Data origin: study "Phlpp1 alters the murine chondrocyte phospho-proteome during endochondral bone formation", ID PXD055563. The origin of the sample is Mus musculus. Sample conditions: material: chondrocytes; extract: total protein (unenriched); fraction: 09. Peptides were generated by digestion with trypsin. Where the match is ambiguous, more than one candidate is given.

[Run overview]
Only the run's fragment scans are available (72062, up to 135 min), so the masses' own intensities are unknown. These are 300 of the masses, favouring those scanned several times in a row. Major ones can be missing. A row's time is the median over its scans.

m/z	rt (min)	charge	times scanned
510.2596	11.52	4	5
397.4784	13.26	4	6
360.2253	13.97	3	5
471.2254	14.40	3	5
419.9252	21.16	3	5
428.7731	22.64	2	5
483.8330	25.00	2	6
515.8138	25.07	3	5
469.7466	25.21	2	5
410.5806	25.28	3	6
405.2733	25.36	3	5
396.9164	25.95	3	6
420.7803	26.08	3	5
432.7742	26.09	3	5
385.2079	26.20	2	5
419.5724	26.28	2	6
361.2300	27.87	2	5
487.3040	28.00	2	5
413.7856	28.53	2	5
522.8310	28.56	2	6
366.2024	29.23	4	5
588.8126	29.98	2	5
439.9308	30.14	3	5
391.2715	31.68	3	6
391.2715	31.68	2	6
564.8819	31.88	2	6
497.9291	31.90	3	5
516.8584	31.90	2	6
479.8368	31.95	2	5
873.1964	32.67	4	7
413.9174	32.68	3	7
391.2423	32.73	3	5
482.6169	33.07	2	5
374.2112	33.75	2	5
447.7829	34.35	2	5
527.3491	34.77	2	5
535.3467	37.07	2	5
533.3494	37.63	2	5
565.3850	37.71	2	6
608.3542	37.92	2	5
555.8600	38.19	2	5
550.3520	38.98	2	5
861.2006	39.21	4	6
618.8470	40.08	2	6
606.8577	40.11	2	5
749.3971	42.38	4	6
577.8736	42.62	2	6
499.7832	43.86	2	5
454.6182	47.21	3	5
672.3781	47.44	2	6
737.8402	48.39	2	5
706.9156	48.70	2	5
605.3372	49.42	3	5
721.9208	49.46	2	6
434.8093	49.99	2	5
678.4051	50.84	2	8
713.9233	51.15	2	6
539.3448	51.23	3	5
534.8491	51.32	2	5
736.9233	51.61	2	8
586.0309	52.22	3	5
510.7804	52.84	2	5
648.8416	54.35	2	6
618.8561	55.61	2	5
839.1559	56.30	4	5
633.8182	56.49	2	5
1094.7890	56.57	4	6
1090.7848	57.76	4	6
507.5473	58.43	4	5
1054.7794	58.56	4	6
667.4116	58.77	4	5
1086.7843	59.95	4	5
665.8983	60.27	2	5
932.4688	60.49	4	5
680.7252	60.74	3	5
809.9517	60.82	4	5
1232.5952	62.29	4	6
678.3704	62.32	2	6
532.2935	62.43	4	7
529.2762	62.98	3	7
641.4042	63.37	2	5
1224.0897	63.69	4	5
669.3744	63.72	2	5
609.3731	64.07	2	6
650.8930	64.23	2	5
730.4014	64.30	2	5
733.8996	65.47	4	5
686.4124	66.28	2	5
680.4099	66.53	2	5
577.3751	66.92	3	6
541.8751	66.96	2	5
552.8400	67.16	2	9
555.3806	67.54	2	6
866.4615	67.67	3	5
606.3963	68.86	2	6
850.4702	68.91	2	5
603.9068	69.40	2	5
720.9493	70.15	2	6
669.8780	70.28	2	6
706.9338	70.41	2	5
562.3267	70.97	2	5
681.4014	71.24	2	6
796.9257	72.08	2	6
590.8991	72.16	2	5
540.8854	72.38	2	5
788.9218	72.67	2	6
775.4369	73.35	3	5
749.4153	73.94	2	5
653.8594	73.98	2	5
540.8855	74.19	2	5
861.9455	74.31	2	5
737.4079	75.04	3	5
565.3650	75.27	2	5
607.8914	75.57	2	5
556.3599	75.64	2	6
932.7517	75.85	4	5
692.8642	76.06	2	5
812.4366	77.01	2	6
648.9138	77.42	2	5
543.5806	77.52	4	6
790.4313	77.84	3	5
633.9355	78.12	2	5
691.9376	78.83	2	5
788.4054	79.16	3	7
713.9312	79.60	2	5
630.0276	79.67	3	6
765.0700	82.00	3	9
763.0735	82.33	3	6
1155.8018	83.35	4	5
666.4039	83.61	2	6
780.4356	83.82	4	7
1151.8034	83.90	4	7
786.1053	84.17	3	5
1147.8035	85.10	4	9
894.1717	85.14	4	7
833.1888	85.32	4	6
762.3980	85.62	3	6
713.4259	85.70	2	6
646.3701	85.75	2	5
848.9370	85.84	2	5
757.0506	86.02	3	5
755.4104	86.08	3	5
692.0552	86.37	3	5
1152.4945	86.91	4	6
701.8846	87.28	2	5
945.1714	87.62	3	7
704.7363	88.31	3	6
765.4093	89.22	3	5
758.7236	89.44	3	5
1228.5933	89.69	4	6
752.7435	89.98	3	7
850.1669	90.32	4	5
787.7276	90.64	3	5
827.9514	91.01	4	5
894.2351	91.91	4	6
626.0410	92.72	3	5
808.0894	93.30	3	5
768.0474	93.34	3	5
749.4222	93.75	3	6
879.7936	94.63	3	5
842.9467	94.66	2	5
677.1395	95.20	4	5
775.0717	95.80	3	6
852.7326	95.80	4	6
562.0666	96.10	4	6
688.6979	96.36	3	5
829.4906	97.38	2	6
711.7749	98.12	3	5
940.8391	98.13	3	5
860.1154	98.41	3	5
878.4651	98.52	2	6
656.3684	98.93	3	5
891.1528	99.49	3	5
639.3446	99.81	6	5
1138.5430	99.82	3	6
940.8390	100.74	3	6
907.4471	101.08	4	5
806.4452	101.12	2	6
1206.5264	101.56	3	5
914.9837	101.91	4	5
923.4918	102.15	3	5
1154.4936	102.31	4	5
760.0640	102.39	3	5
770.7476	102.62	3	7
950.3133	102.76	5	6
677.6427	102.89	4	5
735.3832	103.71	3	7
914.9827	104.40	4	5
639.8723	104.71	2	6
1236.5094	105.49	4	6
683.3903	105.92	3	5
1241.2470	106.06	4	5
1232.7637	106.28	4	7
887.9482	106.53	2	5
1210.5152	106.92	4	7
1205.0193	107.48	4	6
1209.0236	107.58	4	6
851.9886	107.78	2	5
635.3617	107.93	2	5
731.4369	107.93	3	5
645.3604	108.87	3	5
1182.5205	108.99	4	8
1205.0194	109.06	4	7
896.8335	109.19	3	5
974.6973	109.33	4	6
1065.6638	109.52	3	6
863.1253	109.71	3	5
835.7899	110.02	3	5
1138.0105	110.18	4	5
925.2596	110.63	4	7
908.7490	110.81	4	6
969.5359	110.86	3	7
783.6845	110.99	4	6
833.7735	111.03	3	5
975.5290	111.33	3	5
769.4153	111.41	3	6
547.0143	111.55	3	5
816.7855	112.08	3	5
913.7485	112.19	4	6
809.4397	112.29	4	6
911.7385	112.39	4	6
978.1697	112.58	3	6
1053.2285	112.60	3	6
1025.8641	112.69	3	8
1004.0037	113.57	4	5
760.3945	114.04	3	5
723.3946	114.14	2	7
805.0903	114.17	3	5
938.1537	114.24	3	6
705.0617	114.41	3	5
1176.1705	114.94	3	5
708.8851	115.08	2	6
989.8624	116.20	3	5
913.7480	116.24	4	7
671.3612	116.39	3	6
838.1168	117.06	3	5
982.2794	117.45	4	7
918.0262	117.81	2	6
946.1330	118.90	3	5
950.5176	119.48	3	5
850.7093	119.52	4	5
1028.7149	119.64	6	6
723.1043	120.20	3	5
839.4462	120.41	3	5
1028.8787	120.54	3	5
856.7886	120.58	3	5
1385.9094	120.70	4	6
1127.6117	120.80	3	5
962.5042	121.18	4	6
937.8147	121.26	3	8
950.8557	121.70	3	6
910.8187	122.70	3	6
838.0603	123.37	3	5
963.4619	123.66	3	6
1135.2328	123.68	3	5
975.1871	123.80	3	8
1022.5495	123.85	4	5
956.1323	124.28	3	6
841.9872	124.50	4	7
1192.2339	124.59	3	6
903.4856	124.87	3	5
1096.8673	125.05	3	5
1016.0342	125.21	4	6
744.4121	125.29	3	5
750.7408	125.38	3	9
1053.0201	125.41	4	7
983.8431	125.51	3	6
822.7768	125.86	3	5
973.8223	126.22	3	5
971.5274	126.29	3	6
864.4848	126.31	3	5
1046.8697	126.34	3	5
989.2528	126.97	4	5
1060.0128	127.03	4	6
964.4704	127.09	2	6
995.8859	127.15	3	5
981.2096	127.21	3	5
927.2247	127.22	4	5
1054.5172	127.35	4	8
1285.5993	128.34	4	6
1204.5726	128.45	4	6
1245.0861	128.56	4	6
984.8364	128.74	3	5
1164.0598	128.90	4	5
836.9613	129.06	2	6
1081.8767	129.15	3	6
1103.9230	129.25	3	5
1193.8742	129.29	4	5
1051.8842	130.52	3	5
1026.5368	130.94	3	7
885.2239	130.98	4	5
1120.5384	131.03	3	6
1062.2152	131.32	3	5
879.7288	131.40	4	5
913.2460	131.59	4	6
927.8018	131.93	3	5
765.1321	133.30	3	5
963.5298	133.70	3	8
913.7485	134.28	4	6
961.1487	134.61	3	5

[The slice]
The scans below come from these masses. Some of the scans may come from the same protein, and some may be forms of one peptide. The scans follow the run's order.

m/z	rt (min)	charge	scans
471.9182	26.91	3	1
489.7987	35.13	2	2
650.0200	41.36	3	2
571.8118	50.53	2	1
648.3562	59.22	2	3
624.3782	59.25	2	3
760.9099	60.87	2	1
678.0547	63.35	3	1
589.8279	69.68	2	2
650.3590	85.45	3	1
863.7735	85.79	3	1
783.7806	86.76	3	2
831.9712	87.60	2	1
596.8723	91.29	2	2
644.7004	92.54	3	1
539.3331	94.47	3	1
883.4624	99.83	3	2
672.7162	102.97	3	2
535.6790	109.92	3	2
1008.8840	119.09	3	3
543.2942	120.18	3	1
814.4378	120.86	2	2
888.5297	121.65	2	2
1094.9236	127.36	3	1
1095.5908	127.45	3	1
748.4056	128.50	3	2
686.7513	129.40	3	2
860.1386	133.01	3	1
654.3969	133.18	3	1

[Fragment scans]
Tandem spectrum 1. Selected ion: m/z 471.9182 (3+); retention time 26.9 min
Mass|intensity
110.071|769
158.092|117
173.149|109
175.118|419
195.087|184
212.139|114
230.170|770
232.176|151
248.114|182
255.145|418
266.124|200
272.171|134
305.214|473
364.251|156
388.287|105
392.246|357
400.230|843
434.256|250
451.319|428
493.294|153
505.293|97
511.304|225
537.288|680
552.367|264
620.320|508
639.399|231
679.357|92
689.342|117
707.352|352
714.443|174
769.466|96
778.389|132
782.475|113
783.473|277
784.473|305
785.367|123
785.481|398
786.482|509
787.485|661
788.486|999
Labelled peaks: y1 +R = 175.12; y2 +P = 272.17; y4 +GA = 400.23; y5 +H = 537.29; b1 +(tmtpro)-E = 434.26; b2 +A = 505.29; b3 +D = 620.32; b4 +S = 707.35; b5 +A = 778.39; y1-NH3 = 158.09; y2-NH3 = 255.15; b4-H2O = 689.34; a4 = 679.36; int(HGA) = 266.12; Imm-H = 110.07; whole tag = 305.21
Interpretation: (tmtpro)-EADSAVHGAPR
Certainty: 99%

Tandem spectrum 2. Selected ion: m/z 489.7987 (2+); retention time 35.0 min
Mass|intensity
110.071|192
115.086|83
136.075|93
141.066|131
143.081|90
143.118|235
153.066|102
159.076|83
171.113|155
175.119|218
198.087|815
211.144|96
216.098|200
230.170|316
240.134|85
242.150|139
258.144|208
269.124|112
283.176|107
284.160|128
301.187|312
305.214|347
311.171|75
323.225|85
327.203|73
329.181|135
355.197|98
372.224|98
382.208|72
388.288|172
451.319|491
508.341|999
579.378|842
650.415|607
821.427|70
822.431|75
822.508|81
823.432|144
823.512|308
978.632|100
Labelled peaks: y1 +K(tmtpro) = 451.32; y2 +G = 508.34; y3 +A = 579.38; y4 +A = 650.42; b2 +AS = 159.08; b3 +G = 216.10; b4 +L = 329.18; b2-H2O = 141.07; b3-H2O = 198.09; b4-H2O = 311.17; b5-H2O = 382.21; a4 = 301.19; int(AA-CO) = 115.09; int(AA) = 143.08; int(GL-CO) = 143.12; int(GL) = 171.11; int(SGL-H2O) = 240.13; int(GLA) = 242.15; int(SGL) = 258.14; whole tag = 305.21
Interpretation: ASGLAAGK(tmtpro)
Certainty: 99%

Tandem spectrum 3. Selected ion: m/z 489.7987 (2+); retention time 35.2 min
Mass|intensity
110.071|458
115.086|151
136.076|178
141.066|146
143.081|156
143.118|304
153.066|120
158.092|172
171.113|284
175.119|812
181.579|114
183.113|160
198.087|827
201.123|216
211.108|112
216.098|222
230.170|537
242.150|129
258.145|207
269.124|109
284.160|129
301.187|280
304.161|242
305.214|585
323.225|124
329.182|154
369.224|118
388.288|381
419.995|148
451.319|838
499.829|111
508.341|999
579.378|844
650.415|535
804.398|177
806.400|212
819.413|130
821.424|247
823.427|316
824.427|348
Same precursor as scan 2 and at about the same time. Shared peaks include scan 2's b3, b4, y1, y2, y3 and y4.
Labelled peaks: y1 +K(tmtpro) = 451.32; y2 +G = 508.34; y3 +A = 579.38; y4 +A = 650.42; b3 +ASG = 216.10; b4 +L = 329.18; b2-H2O = 141.07; b3-H2O = 198.09; a4 = 301.19; int(GLA) = 242.15; int(SGL) = 258.15; whole tag = 305.21
Interpretation: ASGLAAGK(tmtpro)
Certainty: 99%

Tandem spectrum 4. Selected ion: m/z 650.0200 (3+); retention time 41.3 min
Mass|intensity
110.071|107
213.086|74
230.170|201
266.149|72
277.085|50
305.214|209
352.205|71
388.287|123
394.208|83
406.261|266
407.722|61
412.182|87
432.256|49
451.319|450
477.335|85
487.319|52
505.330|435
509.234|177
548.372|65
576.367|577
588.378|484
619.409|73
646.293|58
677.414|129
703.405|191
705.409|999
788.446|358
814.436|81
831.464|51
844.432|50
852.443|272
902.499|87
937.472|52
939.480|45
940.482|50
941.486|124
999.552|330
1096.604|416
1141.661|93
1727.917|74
Labelled peaks: y1 +K(tmtpro) = 451.32; y2 +H = 588.38; y3 +D = 703.41; y3^2 = 352.21; y4 +Q = 831.46; y5 +A = 902.50; y6 +P = 999.55; y7 +P = 1096.60; b1 +(tmtpro)-T = 406.26; b2 +V = 505.33; b3 +A = 576.37; b4 +E = 705.41; b5 +M(ox) = 852.44; y4-NH3 = 814.44; y4-NH3^2 = 407.72; b2-H2O = 487.32; b5-CH4SO = 788.45; a2 = 477.34; a3 = 548.37; a4 = 677.41; int(PPA) = 266.15; int(EM(ox)) = 277.09; int(PPAQ) = 394.21; int(PAQD) = 412.18; int(PPAQD) = 509.23; int(PPAQDH) = 646.29; Imm-H = 110.07; whole tag = 305.21
Interpretation: (tmtpro)-TVAEM(ox)PPAQDHK(tmtpro)
Certainty: 99%

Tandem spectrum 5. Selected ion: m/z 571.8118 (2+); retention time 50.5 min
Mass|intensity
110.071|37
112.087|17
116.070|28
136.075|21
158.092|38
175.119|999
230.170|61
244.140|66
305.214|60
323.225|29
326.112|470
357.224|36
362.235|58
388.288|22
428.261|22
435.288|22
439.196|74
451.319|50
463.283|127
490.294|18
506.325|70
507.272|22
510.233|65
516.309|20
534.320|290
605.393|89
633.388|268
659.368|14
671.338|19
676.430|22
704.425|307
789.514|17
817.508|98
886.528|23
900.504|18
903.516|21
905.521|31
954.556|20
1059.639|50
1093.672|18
Labelled peaks: y1 +R = 175.12; y2 +C(triox) = 326.11; y3 +I = 439.20; y4 +A = 510.23; b1 +(tmtpro)-G = 362.24; b2 +T = 463.28; b3 +A = 534.32; b4 +V = 633.39; b5 +A = 704.43; b6 +I = 817.51; y1-NH3 = 158.09; b3-H2O = 516.31; a2 = 435.29; a3 = 506.33; a4 = 605.39; a5 = 676.43; a6 = 789.51; Imm-R-NH3 = 112.09; whole tag = 305.21
Interpretation: (tmtpro)-GTAVAIC(triox)R
Certainty: 90%

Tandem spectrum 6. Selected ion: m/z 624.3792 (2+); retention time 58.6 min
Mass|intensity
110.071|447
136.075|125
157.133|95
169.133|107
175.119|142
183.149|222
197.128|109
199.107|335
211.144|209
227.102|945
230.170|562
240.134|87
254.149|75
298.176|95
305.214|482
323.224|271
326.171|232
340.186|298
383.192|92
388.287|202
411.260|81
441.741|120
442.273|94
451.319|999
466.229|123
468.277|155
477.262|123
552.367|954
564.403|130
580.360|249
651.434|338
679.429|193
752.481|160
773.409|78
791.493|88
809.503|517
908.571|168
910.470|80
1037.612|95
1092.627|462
Labelled peaks: y1 +K(tmtpro) = 451.32; y2 +T = 552.37; y3 +V = 651.43; y4 +T = 752.48; y5 +G = 809.50; y6 +V = 908.57; y7 +E = 1037.61; b2 +IP = 211.14; b3 +E = 340.19; y5-H2O = 791.49; a2 = 183.15; int(PEV) = 326.17; int(PEVG) = 383.19; whole tag = 305.21
Interpretation: IPEVGTVTK(tmtpro)
Certainty: 99%

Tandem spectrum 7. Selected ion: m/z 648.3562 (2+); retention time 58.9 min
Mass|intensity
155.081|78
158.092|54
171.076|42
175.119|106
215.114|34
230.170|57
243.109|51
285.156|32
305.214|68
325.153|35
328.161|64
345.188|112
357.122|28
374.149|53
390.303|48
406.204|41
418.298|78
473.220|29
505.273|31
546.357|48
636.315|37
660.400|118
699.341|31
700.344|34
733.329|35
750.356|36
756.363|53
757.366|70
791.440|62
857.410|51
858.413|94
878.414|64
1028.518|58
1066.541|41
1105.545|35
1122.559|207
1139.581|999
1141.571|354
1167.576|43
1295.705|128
Labelled peaks: y1 +R = 175.12; y4 +SSG = 406.20; y5 +V = 505.27; y6 +M = 636.32; y7 +N = 750.36; y8 +Q = 878.41; b1 +(tmtpro)-I = 418.30; b2 +Q = 546.36; b3 +N = 660.40; b4 +M = 791.44; y1-NH3 = 158.09; y2-NH3 = 215.11; y7-NH3 = 733.33; a1 = 390.30; precursor = 1295.71; int(QNM) = 374.15; int(QNMV) = 473.22; whole tag = 305.21
Interpretation: (tmtpro)-IQNMVSSGR
Certainty: 99%

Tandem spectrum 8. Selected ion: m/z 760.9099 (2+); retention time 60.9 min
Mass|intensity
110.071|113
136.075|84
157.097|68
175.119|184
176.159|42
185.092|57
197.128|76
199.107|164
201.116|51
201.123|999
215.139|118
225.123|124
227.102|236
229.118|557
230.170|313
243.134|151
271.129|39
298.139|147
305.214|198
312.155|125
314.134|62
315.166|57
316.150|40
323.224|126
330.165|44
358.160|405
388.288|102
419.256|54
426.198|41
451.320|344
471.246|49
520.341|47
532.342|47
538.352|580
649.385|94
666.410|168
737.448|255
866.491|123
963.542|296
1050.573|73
Labelled peaks: y1 +K(tmtpro) = 451.32; y2 +S = 538.35; y3 +Q = 666.41; y4 +A = 737.45; y5 +E = 866.49; y6 +P = 963.54; y7 +S = 1050.57; b2 +DI = 229.12; b3 +E = 358.16; b4 +L = 471.25; y2-H2O = 520.34; y3-NH3 = 649.39; a2 = 201.12; a3 = 330.17; int(SP-CO) = 157.10; int(SP) = 185.09; int(PE-CO) = 199.11; int(IE-CO) = 215.14; int(IE-H2O) = 225.12; int(PE) = 227.10; int(IE) = 243.13; int(PEA) = 298.14; int(SPE) = 314.13; int(PEAQ) = 426.20; whole tag = 305.21
Interpretation: DIELSPEAQSK(tmtpro)
Certainty: 99%

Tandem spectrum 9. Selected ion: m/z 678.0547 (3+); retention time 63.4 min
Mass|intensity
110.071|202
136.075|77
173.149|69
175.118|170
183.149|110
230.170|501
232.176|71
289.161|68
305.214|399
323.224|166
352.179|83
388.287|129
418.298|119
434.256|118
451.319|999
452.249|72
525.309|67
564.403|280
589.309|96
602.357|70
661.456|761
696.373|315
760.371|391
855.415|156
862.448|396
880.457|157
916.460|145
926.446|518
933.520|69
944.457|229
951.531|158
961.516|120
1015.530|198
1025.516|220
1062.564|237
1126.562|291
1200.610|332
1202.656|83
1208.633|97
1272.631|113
Labelled peaks: y1 +K(tmtpro) = 451.32; y2 +L = 564.40; y3 +P = 661.46; b1 +(tmtpro)-M(ox) = 452.25; b2 +H = 589.31; b4^2 +GG = 352.18; b5 +G = 760.37; b7 +PS = 944.46; b11 = 1272.63; b2-CH4SO = 525.31; b5-CH4SO = 696.37; b7-CH4SO = 880.46; b7-H2O = 926.45; b8-H2O = 1025.52; b9-H2O = 1126.56; b11-CH4SO = 1208.63; a7 = 916.46; Imm-H = 110.07; whole tag = 305.21
Interpretation: (tmtpro)-M(ox)HGGGPSVTAGVPLK(tmtpro)
Certainty: 99%

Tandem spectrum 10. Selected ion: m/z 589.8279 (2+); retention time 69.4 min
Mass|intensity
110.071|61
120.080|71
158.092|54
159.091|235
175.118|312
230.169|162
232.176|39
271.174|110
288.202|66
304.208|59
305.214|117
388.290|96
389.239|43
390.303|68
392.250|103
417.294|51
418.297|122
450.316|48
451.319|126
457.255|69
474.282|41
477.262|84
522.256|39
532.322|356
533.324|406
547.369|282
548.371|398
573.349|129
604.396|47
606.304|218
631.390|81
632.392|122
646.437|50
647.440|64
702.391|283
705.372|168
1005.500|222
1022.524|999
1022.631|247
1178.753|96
Labelled peaks: y1 +R = 175.12; y2 +L = 288.20; y3 +W = 474.28; y4 +V = 573.35; y5 +E = 702.39; b2 +(tmtpro)-GD = 477.26; b3 +E = 606.30; b4 +V = 705.37; y1-NH3 = 158.09; y2-NH3 = 271.17; y3-NH3 = 457.26; Imm-W = 159.09; whole tag = 305.21
Interpretation: (tmtpro)-GDEVWLR
Certainty: 99%

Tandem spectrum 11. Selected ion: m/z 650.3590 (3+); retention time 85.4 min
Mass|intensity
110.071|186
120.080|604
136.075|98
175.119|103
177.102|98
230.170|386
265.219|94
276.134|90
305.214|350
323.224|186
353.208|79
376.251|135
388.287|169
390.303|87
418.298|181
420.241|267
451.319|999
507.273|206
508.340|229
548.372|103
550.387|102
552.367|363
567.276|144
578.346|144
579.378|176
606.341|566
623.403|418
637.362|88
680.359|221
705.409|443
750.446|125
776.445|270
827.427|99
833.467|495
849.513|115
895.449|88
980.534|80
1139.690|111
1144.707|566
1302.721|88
Labelled peaks: y1 +K(tmtpro) = 451.32; y2 +G = 508.34; y3 +A = 579.38; b1 +(tmtpro)-N(deam) = 420.24; b2 +M(ox) = 567.28; b3 +L = 680.36; b4 +F = 827.43; Imm-F = 120.08; whole tag = 305.21
Interpretation: (tmtpro)-N(deam)M(ox)LFSGTNIAAGK(tmtpro)
Certainty: 99%

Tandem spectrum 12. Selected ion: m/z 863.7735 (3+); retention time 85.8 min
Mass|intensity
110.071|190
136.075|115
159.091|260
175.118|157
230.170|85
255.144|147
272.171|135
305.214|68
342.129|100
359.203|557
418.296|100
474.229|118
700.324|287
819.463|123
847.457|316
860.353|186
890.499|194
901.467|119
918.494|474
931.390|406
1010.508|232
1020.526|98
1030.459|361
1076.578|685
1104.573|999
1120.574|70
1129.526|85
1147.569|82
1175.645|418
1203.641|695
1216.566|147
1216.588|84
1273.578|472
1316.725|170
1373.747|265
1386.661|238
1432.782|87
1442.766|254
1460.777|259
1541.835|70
Labelled peaks: y1 +R = 175.12; y2 +P = 272.17; y3 +S = 359.20; y4 +D = 474.23; y6 +PE = 700.32; y7 +C(cam) = 860.35; y8 +A = 931.39; y9 +V = 1030.46; y10 +V = 1129.53; y11 +S = 1216.57; y12 +G = 1273.58; y13 +I = 1386.66; b4 = 847.46; b5 +A = 918.49; b6 +W = 1104.57; b7 +V = 1203.64; b8 +I = 1316.73; b9 +G = 1373.75; b10 +S = 1460.78; y2-NH3 = 255.14; b5-NH3 = 901.47; b10-H2O = 1442.77; b11-H2O = 1541.84; a4 = 819.46; a5 = 890.50; a6 = 1076.58; a7 = 1175.65; a10 = 1432.78; int(PED) = 342.13; Imm-W = 159.09; whole tag = 305.21
Interpretation: (tmtpro)-RQEEAWVIGSVVAC(cam)PEDSPR
Certainty: 99%

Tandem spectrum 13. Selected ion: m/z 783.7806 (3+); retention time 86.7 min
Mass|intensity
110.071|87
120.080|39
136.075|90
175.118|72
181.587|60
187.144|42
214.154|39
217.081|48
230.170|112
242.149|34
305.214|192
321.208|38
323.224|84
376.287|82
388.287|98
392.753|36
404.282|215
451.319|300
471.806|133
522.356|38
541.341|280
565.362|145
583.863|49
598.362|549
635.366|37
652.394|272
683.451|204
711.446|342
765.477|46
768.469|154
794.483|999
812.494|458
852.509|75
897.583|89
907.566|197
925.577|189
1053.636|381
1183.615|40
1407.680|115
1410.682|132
Labelled peaks: y1 +K(tmtpro) = 451.32; y2 +N = 565.36; y3 +S = 652.39; y4 +L = 765.48; y5 +S = 852.51; y8 +SED = 1183.62; b1 +(tmtpro)-V = 404.28; b2 +H = 541.34; b3 +G = 598.36; b4 +L = 711.45; b5 +T = 812.49; b6 +L = 925.58; b7 +Q = 1053.64; b8^2 +I = 583.86; y3-NH3 = 635.37; b5-H2O = 794.48; b6-H2O = 907.57; a1 = 376.29; a4 = 683.45; a6 = 897.58; int(LQ-CO) = 214.15; int(SE) = 217.08; int(LQ) = 242.15; Imm-H = 110.07; whole tag = 305.21
Interpretation: (tmtpro)-VHGLTLQISEDSLSNK(tmtpro)
Certainty: 99%

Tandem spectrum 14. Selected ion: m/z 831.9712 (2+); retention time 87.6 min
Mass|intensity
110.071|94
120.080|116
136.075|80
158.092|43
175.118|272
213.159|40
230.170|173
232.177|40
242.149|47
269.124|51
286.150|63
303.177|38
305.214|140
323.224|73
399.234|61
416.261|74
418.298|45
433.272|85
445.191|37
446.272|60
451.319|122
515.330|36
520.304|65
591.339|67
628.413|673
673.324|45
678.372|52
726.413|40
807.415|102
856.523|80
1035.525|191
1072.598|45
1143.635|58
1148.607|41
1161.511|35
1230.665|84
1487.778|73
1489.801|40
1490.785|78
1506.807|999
Labelled peaks: y1 +R = 175.12; y2 +Q = 303.18; y3 +L = 416.26; y4 +V = 515.33; y5 +L = 628.41; y7 +LD = 856.52; y9 +SE = 1072.60; y10 +A = 1143.64; y11 +S = 1230.67; b1 +(tmtpro)-Q = 433.27; b2 +S = 520.30; b3 +A = 591.34; b4 +S = 678.37; b5 +E = 807.42; b7 +LD = 1035.53; b8 +L = 1148.61; y1-NH3 = 158.09; y2-NH3 = 286.15; y3-NH3 = 399.23; y6-NH3 = 726.41; int(LV) = 213.16; int(LQ) = 242.15; int(SELD) = 445.19; whole tag = 305.21
Interpretation: (tmtpro)-QSASELDLVLQR
Certainty: 99%

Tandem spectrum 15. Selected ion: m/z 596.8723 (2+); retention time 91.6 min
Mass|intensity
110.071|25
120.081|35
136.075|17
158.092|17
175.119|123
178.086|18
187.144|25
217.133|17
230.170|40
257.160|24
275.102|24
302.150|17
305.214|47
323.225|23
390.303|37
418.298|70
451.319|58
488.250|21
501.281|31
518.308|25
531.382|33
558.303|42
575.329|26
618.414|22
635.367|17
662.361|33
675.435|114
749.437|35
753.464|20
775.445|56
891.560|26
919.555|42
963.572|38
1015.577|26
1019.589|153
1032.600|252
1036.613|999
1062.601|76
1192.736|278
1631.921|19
Labelled peaks: y1 +R = 175.12; y4 +PFV = 518.31; y5 +G = 575.33; y6 +S = 662.36; y7 +L = 775.45; b1 +(tmtpro)-I = 418.30; b2 +L = 531.38; b3 +S = 618.41; b4 +G = 675.44; b6 +PF = 919.56; y1-NH3 = 158.09; y2-NH3 = 257.16; y4-NH3 = 501.28; y5-NH3 = 558.30; a1 = 390.30; a6 = 891.56; precursor = 1192.74; int(GPF) = 302.15; Imm-F = 120.08; whole tag = 305.21
Interpretation: (tmtpro)-ILSGPFVR
Certainty: 99%

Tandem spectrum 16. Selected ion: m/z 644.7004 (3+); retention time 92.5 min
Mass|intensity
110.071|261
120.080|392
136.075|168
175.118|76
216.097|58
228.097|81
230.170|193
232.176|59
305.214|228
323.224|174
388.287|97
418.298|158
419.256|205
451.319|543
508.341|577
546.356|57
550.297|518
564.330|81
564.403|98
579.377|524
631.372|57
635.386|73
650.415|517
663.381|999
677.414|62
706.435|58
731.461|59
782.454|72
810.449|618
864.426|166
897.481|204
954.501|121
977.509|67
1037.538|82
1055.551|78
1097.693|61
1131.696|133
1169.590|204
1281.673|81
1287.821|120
Against scan 11, the neutral mass is about 16.98 Da lighter. Shared peaks include that scan's y1, y2 and y3. Moved by the same mass: that scan's b2 to 550.30, b3 to 663.38, b4 to 810.45.
Labelled peaks: y1 +K(tmtpro) = 451.32; y2 +G = 508.34; y3 +A = 579.38; y4 +A = 650.42; b1 +(tmtpro)-N = 419.26; b2 +M = 550.30; b3 +L = 663.38; b4 +F = 810.45; b5 +S = 897.48; b6 +G = 954.50; b7 +T = 1055.55; b8 +N = 1169.59; b7-H2O = 1037.54; a3 = 635.39; a4 = 782.45; int(TN) = 216.10; Imm-F = 120.08; whole tag = 305.21
Interpretation: (tmtpro)-NMLFSGTNIAAGK(tmtpro)
Certainty: 99%

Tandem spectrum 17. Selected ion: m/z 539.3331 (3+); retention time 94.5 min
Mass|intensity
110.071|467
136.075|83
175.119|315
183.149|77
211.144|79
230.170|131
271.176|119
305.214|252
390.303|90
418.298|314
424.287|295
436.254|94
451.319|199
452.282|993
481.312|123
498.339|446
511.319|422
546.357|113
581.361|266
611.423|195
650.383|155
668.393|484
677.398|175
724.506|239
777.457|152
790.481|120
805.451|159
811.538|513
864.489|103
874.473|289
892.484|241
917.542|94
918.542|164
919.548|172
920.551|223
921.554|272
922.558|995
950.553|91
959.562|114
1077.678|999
Labelled peaks: y1 +R = 175.12; y4 +PII = 498.34; y5 +L = 611.42; y6 +L = 724.51; y7 +S = 811.54; b1 +(tmtpro)-I = 418.30; b2 +Y = 581.36; b3 +S = 668.39; b4 +H = 805.45; b5 +S = 892.48; y2-NH3 = 271.18; y4-NH3 = 481.31; b3-H2O = 650.38; b5-H2O = 874.47; a1 = 390.30; a4 = 777.46; a5 = 864.49; int(LP-CO) = 183.15; int(LP) = 211.14; Imm-H = 110.07; Imm-Y = 136.08; whole tag = 305.21
Interpretation: (tmtpro)-IYSHSLLPIIR
Certainty: 99%

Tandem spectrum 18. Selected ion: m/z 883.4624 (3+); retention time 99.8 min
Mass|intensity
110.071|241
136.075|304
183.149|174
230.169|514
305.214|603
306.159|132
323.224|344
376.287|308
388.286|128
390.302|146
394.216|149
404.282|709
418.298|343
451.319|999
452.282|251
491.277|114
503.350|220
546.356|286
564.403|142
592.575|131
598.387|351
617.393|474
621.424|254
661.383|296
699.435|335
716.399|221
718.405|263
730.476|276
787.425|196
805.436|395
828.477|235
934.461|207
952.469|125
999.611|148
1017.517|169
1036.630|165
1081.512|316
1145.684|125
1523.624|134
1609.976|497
Labelled peaks: y1 +K(tmtpro) = 451.32; y2 +F = 598.39; y3 +T = 699.44; y4 +E = 828.48; b1 +(tmtpro)-L = 418.30; b2 +Q = 546.36; b3 +D = 661.38; b4 +G = 718.41; b5 +S = 805.44; b6 +M(ox) = 952.47; b7 +E = 1081.51; b5-H2O = 787.43; b6-H2O = 934.46; b7-CH4SO = 1017.52; a1 = 390.30; whole tag = 305.21
Interpretation: (tmtpro)-LQDGSM(ox)EIDAVNNLETFK(tmtpro)
Certainty: 99%

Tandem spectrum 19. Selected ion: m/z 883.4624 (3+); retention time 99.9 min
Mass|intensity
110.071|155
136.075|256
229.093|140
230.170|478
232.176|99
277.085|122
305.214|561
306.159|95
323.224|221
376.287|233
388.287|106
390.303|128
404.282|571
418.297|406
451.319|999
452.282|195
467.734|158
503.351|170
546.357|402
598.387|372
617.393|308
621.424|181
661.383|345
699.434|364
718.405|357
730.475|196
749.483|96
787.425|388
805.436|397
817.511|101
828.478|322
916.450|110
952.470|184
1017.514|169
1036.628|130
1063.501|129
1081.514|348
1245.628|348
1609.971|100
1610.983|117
The same precursor as scan 18 and at about the same time. The peaks in common include that scan's b4, b5, b6, b7, y1, y2, y3 and y4.
Labelled peaks: y1 +K(tmtpro) = 451.32; y2 +F = 598.39; y3 +T = 699.43; y4 +E = 828.48; b1 +(tmtpro)-L = 418.30; b2 +Q = 546.36; b3 +D = 661.38; b4 +G = 718.41; b5 +S = 805.44; b6 +M(ox) = 952.47; b7 +E = 1081.51; b5-H2O = 787.43; b7-CH4SO = 1017.51; b7-H2O = 1063.50; b9-CH4SO = 1245.63; a1 = 390.30; int(NN) = 229.09; int(M(ox)E) = 277.09; whole tag = 305.21
Interpretation: (tmtpro)-LQDGSM(ox)EIDAVNNLETFK(tmtpro)
Certainty: 99%

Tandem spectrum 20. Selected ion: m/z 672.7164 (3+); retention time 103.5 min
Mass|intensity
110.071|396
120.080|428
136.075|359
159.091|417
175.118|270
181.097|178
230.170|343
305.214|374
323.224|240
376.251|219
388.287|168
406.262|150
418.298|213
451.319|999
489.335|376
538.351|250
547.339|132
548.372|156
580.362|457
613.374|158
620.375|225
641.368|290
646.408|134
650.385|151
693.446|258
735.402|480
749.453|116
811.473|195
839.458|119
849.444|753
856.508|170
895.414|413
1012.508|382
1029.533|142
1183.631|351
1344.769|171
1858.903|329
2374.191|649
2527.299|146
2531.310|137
Labelled peaks: y1 +K(tmtpro) = 451.32; y2 +E = 580.36; y3 +L = 693.45; y4 +Y = 856.51; y8^2 = 641.37; b1 +(tmtpro)-A = 376.25; b2 +L = 489.34; b3 +M = 620.38; b4 +D = 735.40; b5 +N = 849.44; b7-H2O = 1029.53; Imm-Y = 136.08; whole tag = 305.21
Interpretation: (tmtpro)-ALMDNPTLYLEK(tmtpro)
Certainty: 99%

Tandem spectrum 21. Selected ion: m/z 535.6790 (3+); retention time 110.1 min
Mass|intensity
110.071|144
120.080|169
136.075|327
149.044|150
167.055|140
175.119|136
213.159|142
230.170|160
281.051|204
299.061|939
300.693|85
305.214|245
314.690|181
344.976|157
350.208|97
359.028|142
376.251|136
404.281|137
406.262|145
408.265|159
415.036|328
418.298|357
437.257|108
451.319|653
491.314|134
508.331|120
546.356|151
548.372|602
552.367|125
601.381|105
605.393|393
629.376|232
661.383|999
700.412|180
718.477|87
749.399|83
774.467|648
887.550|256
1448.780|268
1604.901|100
Labelled peaks: y1 +K(tmtpro) = 451.32; y2 +P = 548.37; y3 +G = 605.39; y4 +L = 718.48; b1 +(tmtpro)-L = 418.30; b2 +Q = 546.36; b3 +D = 661.38; b4 +L = 774.47; b5 +L = 887.55; whole tag = 305.21
Interpretation: (tmtpro)-LQDLLLGPK(tmtpro)
Certainty: 99%

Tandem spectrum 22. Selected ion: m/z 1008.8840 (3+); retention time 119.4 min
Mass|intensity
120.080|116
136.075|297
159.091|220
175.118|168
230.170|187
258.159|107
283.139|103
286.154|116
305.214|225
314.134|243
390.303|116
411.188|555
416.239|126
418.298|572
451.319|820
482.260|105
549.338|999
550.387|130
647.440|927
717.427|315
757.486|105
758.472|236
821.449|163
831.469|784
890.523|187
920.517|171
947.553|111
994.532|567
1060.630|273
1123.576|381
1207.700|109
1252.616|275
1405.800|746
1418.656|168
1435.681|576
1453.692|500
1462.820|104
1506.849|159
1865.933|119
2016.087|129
Labelled peaks: y1 +K(tmtpro) = 451.32; y2 +V = 550.39; y3 +P = 647.44; y5 +DQ = 890.52; y7 +AV = 1060.63; b1 +(tmtpro)-I = 418.30; b2 +M = 549.34; b4 +PA = 717.43; b5 +N = 831.47; b6 +Y = 994.53; b7 +E = 1123.58; b8 +E = 1252.62; b10 +NS = 1453.69; b13 +LIW = 1865.93; y4-H2O = 757.49; y4-NH3 = 758.47; b10-H2O = 1435.68; a1 = 390.30; int(WV-CO) = 258.16; int(PAN) = 283.14; int(WV) = 286.15; Imm-Y = 136.08; Imm-W = 159.09; whole tag = 305.21
Interpretation: (tmtpro)-IMPANYEENSLIWVAVDQPVK(tmtpro)
Certainty: 99%

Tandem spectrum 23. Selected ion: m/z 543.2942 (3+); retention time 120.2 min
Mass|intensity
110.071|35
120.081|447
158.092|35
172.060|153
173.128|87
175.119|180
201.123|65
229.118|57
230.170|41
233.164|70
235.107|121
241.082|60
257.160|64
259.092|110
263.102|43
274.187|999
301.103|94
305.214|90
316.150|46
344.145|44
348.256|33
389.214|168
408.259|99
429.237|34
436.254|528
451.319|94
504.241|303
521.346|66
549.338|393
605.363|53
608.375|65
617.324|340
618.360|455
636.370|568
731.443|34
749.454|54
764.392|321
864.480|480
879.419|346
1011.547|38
Labelled peaks: y1 +R = 175.12; y2 +V = 274.19; y3 +D = 389.21; y4 +D = 504.24; y5 +L = 617.32; y6 +F = 764.39; y7 +D = 879.42; b1 +(tmtpro)-M = 436.25; b2 +L = 549.34; b3 +S = 636.37; b4 +L = 749.45; b5 +D = 864.48; b6 +F = 1011.55; y1-NH3 = 158.09; y2-NH3 = 257.16; b3-H2O = 618.36; b4-H2O = 731.44; a1 = 408.26; a2 = 521.35; a3 = 608.38; int(LS-CO) = 173.13; int(LS) = 201.12; int(LD) = 229.12; int(DF-CO) = 235.11; int(DF) = 263.10; int(SLD) = 316.15; int(LDD) = 344.15; Imm-F = 120.08; whole tag = 305.21
Interpretation: (tmtpro)-MLSLDFLDDVR
Certainty: 99%

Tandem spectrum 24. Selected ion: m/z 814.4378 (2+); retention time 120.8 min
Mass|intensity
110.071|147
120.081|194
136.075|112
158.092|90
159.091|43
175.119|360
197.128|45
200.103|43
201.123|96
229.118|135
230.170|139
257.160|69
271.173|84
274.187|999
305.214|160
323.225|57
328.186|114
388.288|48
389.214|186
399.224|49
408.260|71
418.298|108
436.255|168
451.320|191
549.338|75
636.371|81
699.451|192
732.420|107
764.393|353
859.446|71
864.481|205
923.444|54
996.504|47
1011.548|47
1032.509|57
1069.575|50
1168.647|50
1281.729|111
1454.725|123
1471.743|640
The same neutral mass as scan 23, at another charge. Shared peaks include that scan's b2, b3, b5, b6, y1, y2, y3 and y6.
Labelled peaks: y1 +R = 175.12; y2 +V = 274.19; y3 +D = 389.21; y6 +FLD = 764.39; b1 +(tmtpro)-M = 436.26; b2 +L = 549.34; b3 +S = 636.37; b5 +LD = 864.48; b6 +F = 1011.55; y1-NH3 = 158.09; y2-NH3 = 257.16; a1 = 408.26; int(LS) = 201.12; int(LD) = 229.12; Imm-F = 120.08; whole tag = 305.21
Interpretation: (tmtpro)-MLSLDFLDDVR
Certainty: 99%

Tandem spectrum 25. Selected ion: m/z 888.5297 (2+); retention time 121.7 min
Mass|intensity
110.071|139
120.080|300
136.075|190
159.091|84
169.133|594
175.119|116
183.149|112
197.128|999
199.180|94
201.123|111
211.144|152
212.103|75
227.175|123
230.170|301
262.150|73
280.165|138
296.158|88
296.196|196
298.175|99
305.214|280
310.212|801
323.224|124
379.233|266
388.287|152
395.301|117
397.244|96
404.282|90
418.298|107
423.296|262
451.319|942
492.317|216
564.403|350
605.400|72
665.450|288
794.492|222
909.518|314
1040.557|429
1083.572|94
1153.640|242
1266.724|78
Labelled peaks: y1 +K(tmtpro) = 451.32; y2 +L = 564.40; y3 +T = 665.45; y4 +E = 794.49; y5 +D = 909.52; y6 +M = 1040.56; y7 +L = 1153.64; y8 +I = 1266.72; b2 +IS = 201.12; b3-H2O = 296.20; b5-H2O = 492.32; b6-H2O = 605.40; int(SLP-H2O) = 280.17; int(SLP) = 298.18; int(LPV) = 310.21; int(SLPV) = 397.24; int(LPVI) = 423.30; whole tag = 305.21
Interpretation: ISLPVILMDETLK(tmtpro)
Certainty: 99%

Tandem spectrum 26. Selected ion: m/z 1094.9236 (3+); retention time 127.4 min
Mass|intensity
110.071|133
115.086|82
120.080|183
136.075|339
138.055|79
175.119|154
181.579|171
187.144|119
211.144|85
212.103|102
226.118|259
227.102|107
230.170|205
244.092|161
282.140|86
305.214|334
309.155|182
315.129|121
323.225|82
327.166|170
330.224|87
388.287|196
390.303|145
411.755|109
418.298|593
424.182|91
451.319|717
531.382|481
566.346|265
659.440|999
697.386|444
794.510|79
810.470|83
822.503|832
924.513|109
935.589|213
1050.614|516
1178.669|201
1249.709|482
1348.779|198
Labelled peaks: y1 +K(tmtpro) = 451.32; y2 +D = 566.35; y3 +M = 697.39; y4 +I = 810.47; y5 +N = 924.51; b1 +(tmtpro)-L = 418.30; b2 +L = 531.38; b3 +Q = 659.44; b4 +Y = 822.50; b5 +L = 935.59; b6 +D = 1050.61; b7 +Q = 1178.67; b8 +A = 1249.71; b9 +V = 1348.78; a1 = 390.30; a4 = 794.51; int(PQ) = 226.12; int(DQ) = 244.09; int(PQT-H2O) = 309.16; int(DQA) = 315.13; int(PQT) = 327.17; Imm-Y = 136.08; whole tag = 305.21
Interpretation: (tmtpro)-LLQYLDQAVAQDPQTLEQNIMDK(tmtpro)
Certainty: 99%

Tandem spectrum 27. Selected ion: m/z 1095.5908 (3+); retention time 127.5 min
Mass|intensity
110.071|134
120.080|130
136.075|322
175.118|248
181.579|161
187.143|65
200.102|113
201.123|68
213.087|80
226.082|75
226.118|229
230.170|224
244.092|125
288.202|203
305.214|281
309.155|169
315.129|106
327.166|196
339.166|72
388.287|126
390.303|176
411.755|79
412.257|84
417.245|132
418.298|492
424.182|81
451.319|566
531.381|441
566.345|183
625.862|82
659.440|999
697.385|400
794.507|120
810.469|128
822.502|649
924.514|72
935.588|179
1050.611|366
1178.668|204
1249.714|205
Labelled peaks: y1 +K(tmtpro) = 451.32; y2 +D = 566.35; y3 +M = 697.39; y4 +I = 810.47; y5 +N = 924.51; b1 +(tmtpro)-L = 418.30; b2 +L = 531.38; b3 +Q = 659.44; b4 +Y = 822.50; b5 +L = 935.59; b6 +D = 1050.61; b7 +Q = 1178.67; b8 +A = 1249.71; a1 = 390.30; a4 = 794.51; int(QA) = 200.10; int(DP) = 213.09; int(PQ) = 226.12; int(DQ) = 244.09; int(PQT-H2O) = 309.16; int(DQA) = 315.13; int(PQT) = 327.17; Imm-Y = 136.08; whole tag = 305.21
Interpretation: (tmtpro)-LLQYLDQAVAQDPQTLEQNIMDK(tmtpro) as its M+2 isotope
Certainty: 98%

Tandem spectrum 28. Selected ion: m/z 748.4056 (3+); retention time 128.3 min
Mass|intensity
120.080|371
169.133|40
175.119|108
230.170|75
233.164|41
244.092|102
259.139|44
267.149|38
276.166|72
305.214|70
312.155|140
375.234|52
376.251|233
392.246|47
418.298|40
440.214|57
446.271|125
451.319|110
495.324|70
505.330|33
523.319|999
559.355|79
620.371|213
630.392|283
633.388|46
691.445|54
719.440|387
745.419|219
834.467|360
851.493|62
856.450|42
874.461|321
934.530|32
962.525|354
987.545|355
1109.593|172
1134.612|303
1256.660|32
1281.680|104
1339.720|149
Labelled peaks: y1 +R = 175.12; y2 +T = 276.17; y3 +V = 375.23; y4 +A = 446.27; y5 +L = 559.36; y6 +A = 630.39; y7 +D = 745.42; y8 +E = 874.46; y9 +L = 987.55; y10 +F = 1134.61; y11 +F = 1281.68; b1 +(tmtpro)-A = 376.25; b2 +F = 523.32; b3 +P = 620.37; b4 +V = 719.44; b5 +D = 834.47; b6 +Q = 962.53; b7 +F = 1109.59; b8 +F = 1256.66; y2-NH3 = 259.14; y8-H2O = 856.45; a2 = 495.32; a4 = 691.45; a6 = 934.53; int(DQ) = 244.09; int(PVD) = 312.16; int(PVDQ) = 440.21; Imm-F = 120.08; whole tag = 305.21
Interpretation: (tmtpro)-AFPVDQFFLEDALAVTR
Certainty: 99%

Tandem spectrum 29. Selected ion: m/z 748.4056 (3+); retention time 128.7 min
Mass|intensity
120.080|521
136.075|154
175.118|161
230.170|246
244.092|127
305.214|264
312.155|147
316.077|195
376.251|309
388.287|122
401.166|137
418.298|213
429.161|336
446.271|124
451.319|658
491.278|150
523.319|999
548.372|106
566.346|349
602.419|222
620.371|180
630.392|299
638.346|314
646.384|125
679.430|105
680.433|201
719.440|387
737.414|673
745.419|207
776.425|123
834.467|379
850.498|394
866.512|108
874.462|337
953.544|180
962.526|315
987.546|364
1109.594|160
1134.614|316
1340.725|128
The same precursor as scan 28 and at about the same time. Recurring here: scan 28's b7, y1, y4, y6, y7, y8, y9 and y10.
Labelled peaks: y1 +R = 175.12; y4 +AVT = 446.27; y6 +AL = 630.39; y7 +D = 745.42; y8 +E = 874.46; y9 +L = 987.55; y10 +F = 1134.61; b1 +(tmtpro)-A = 376.25; b2 +F = 523.32; b3 +P = 620.37; b4 +V = 719.44; b5 +D = 834.47; b6 +Q = 962.53; b7 +F = 1109.59; int(DQ) = 244.09; int(PVD) = 312.16; Imm-F = 120.08; whole tag = 305.21
Interpretation: (tmtpro)-AFPVDQFFLEDALAVTR
Certainty: 99%

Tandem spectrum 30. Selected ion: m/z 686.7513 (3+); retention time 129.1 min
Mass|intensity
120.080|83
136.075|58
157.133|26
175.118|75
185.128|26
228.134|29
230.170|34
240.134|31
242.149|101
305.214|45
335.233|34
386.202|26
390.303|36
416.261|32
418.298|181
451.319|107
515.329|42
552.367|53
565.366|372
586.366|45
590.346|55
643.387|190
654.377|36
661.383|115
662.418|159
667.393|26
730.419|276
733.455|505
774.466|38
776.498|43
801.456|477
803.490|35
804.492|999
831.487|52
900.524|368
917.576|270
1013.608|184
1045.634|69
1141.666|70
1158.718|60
Labelled peaks: y1 +R = 175.12; y3 +QL = 416.26; y4 +V = 515.33; y5 +A = 586.37; y6 +G = 643.39; y7 +S = 730.42; y8 +A = 801.46; y9 +V = 900.52; y10 +L = 1013.61; y11 +Q = 1141.67; b1 +(tmtpro)-I = 418.30; b2 +F = 565.37; b3 +P = 662.42; b4 +A = 733.46; b5 +A = 804.49; b6 +L = 917.58; b7 +Q = 1045.63; b8 +L = 1158.72; a1 = 390.30; a5 = 776.50; int(AL-CO) = 157.13; int(AL) = 185.13; int(VQ) = 228.13; int(PAA) = 240.13; int(LQ) = 242.15; Imm-F = 120.08; whole tag = 305.21
Interpretation: (tmtpro)-IFPAALQLVASGAVQLR
Certainty: 99%

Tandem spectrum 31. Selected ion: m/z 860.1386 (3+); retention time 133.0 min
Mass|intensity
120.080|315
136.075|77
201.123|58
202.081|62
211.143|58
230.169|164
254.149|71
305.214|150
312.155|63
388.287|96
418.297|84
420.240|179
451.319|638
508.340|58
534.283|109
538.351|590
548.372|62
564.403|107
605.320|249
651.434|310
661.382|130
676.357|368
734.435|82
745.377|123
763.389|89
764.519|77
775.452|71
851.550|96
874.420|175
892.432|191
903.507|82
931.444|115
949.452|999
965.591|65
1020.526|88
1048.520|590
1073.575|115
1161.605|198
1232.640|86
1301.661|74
Labelled peaks: y1 +K(tmtpro) = 451.32; y2 +S = 538.35; y3 +L = 651.43; y4 +L = 764.52; y5 +S = 851.55; y6 +N = 965.59; b1 +(tmtpro)-N(deam) = 420.24; b2 +N = 534.28; b3 +A = 605.32; b4 +A = 676.36; b5 +S = 763.39; b6 +E = 892.43; b7 +G = 949.45; b8 +V = 1048.52; b9 +L = 1161.61; b10 +A = 1232.64; b5-H2O = 745.38; b6-H2O = 874.42; b7-H2O = 931.44; b11-H2O = 1301.66; a8 = 1020.53; int(SL) = 201.12; int(NS) = 202.08; Imm-F = 120.08; whole tag = 305.21
Interpretation: (tmtpro)-N(deam)NAASEGVLASFFNSLLSK(tmtpro)
Certainty: 98%

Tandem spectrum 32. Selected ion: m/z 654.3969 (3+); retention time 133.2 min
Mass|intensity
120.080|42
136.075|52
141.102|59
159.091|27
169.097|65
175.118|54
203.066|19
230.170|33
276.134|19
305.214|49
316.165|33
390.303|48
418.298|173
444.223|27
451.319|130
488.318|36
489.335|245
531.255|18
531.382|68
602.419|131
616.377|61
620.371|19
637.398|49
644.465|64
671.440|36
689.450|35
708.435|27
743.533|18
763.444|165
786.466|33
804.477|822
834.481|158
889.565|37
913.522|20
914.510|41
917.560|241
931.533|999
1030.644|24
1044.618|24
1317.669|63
Labelled peaks: y1 +R = 175.12; y4 +SLL = 488.32; y5 +Q = 616.38; y6 +F = 763.44; y7 +A = 834.48; y8 +P = 931.53; y9 +I = 1044.62; b1 +(tmtpro)-I = 418.30; b2 +A = 489.34; b3 +L = 602.42; b4 +S = 689.45; b5 +D = 804.48; b6 +L = 917.56; b7 +I = 1030.64; y8-H2O = 913.52; y8-NH3 = 914.51; b4-H2O = 671.44; b5-H2O = 786.47; a1 = 390.30; a6 = 889.57; int(PA-CO) = 141.10; int(PA) = 169.10; int(SD) = 203.07; int(FQ) = 276.13; int(PAF) = 316.17; int(PAFQ) = 444.22; int(PAFQS) = 531.26; Imm-F = 120.08; whole tag = 305.21
Interpretation: (tmtpro)-IALSDLIPAFQSLLR
Certainty: 99%

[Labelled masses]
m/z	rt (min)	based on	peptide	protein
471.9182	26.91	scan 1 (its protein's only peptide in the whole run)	(tmtpro)-EADSAVHGAPR	Mfsd1 (rests on one peptide)
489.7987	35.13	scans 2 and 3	ASGLAAGK(tmtpro)	Gart
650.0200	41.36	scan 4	(tmtpro)-TVAEM(ox)PPAQDHK(tmtpro)	Gart
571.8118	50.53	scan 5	(tmtpro)-GTAVAIC(triox)R	Atp2a2 (or a close relative)
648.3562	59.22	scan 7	(tmtpro)-IQNMVSSGR	Mthfd1l
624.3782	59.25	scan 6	IPEVGTVTK(tmtpro)	Cnmd
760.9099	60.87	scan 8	DIELSPEAQSK(tmtpro)	Mthfd1l
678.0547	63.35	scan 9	(tmtpro)-M(ox)HGGGPSVTAGVPLK(tmtpro)	Mthfd1l
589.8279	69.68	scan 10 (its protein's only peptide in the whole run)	(tmtpro)-GDEVWLR	C1qtnf3 (rests on one peptide)
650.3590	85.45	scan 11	(tmtpro)-N(deam)M(ox)LFSGTNIAAGK(tmtpro)	Atp2a2 (or a close relative)
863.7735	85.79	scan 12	(tmtpro)-RQEEAWVIGSVVAC(cam)PEDSPR	Gart
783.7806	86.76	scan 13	(tmtpro)-VHGLTLQISEDSLSNK(tmtpro)	Mthfd1l
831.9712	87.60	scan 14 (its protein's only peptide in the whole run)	(tmtpro)-QSASELDLVLQR	Use1 (rests on one peptide)
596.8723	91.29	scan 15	(tmtpro)-ILSGPFVR	Gart
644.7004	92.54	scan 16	(tmtpro)-NMLFSGTNIAAGK(tmtpro)	Atp2a2 (or a close relative)
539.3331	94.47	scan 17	(tmtpro)-IYSHSLLPIIR	Gart
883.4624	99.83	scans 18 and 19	(tmtpro)-LQDGSM(ox)EIDAVNNLETFK(tmtpro)	Cnmd
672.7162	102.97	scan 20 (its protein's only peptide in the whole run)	(tmtpro)-ALMDNPTLYLEK(tmtpro)	Taf6 (rests on one peptide)
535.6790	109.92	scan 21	(tmtpro)-LQDLLLGPK(tmtpro)	Ints1
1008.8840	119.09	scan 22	(tmtpro)-IMPANYEENSLIWVAVDQPVK(tmtpro)	Cnmd
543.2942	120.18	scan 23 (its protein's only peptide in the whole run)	(tmtpro)-MLSLDFLDDVR	Sec11a (rests on one peptide)
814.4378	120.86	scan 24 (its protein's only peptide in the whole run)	(tmtpro)-MLSLDFLDDVR	Sec11a (rests on one peptide)
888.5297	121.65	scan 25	ISLPVILMDETLK(tmtpro)	Atp2a2
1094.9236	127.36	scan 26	(tmtpro)-LLQYLDQAVAQDPQTLEQNIMDK(tmtpro)	Ints1
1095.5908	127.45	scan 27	(tmtpro)-LLQYLDQAVAQDPQTLEQNIMDK(tmtpro) as its M+2 isotope	Ints1
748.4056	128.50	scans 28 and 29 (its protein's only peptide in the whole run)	(tmtpro)-AFPVDQFFLEDALAVTR	Dhx57 (rests on one peptide)
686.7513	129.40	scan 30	(tmtpro)-IFPAALQLVASGAVQLR	Gart
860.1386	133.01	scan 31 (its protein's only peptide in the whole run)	(tmtpro)-N(deam)NAASEGVLASFFNSLLSK(tmtpro)	Dync1li2 (rests on one peptide)
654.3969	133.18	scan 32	(tmtpro)-IALSDLIPAFQSLLR	Ppp2r1b

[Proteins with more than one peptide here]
- Scans 2, 3, 4, 12, 15, 17 and 30: 6 peptides of Trifunctional purine biosynthetic protein adenosine-3 (Gart, Q64737). These scans cover residues 149-156, 208-219, 661-671, 756-775, 898-905 and 983-999 of its 1010 residues.
- Scans 5, 11, 16 and 25: 3 peptides of Sarcoplasmic/endoplasmic reticulum calcium ATPase 2 (Atp2a2, O55143). These scans cover residues 206-218, 629-636 and 972-984 of its 1044 residues. 2 of the peptides could also come from a close relative.
- Scans 6, 18, 19 and 22: 3 peptides of Leukocyte cell-derived chemotaxin 1 (Cnmd, Q9Z1F6). These scans cover residues 86-103, 142-150 and 160-180 of its 334 residues.
- Scans 7, 8, 9 and 13: 4 peptides of Monofunctional C1-tetrahydrofolate synthase, mitochondrial (Mthfd1l, Q3V3R1). These scans cover residues 152-167, 326-334, 748-762 and 880-890 of its 977 residues.
- Scans 21, 26 and 27: 2 peptides of Integrator complex subunit 1 (Ints1, Q6P4S8). These scans cover residues 956-964 and 1263-1285 of its 2195 residues.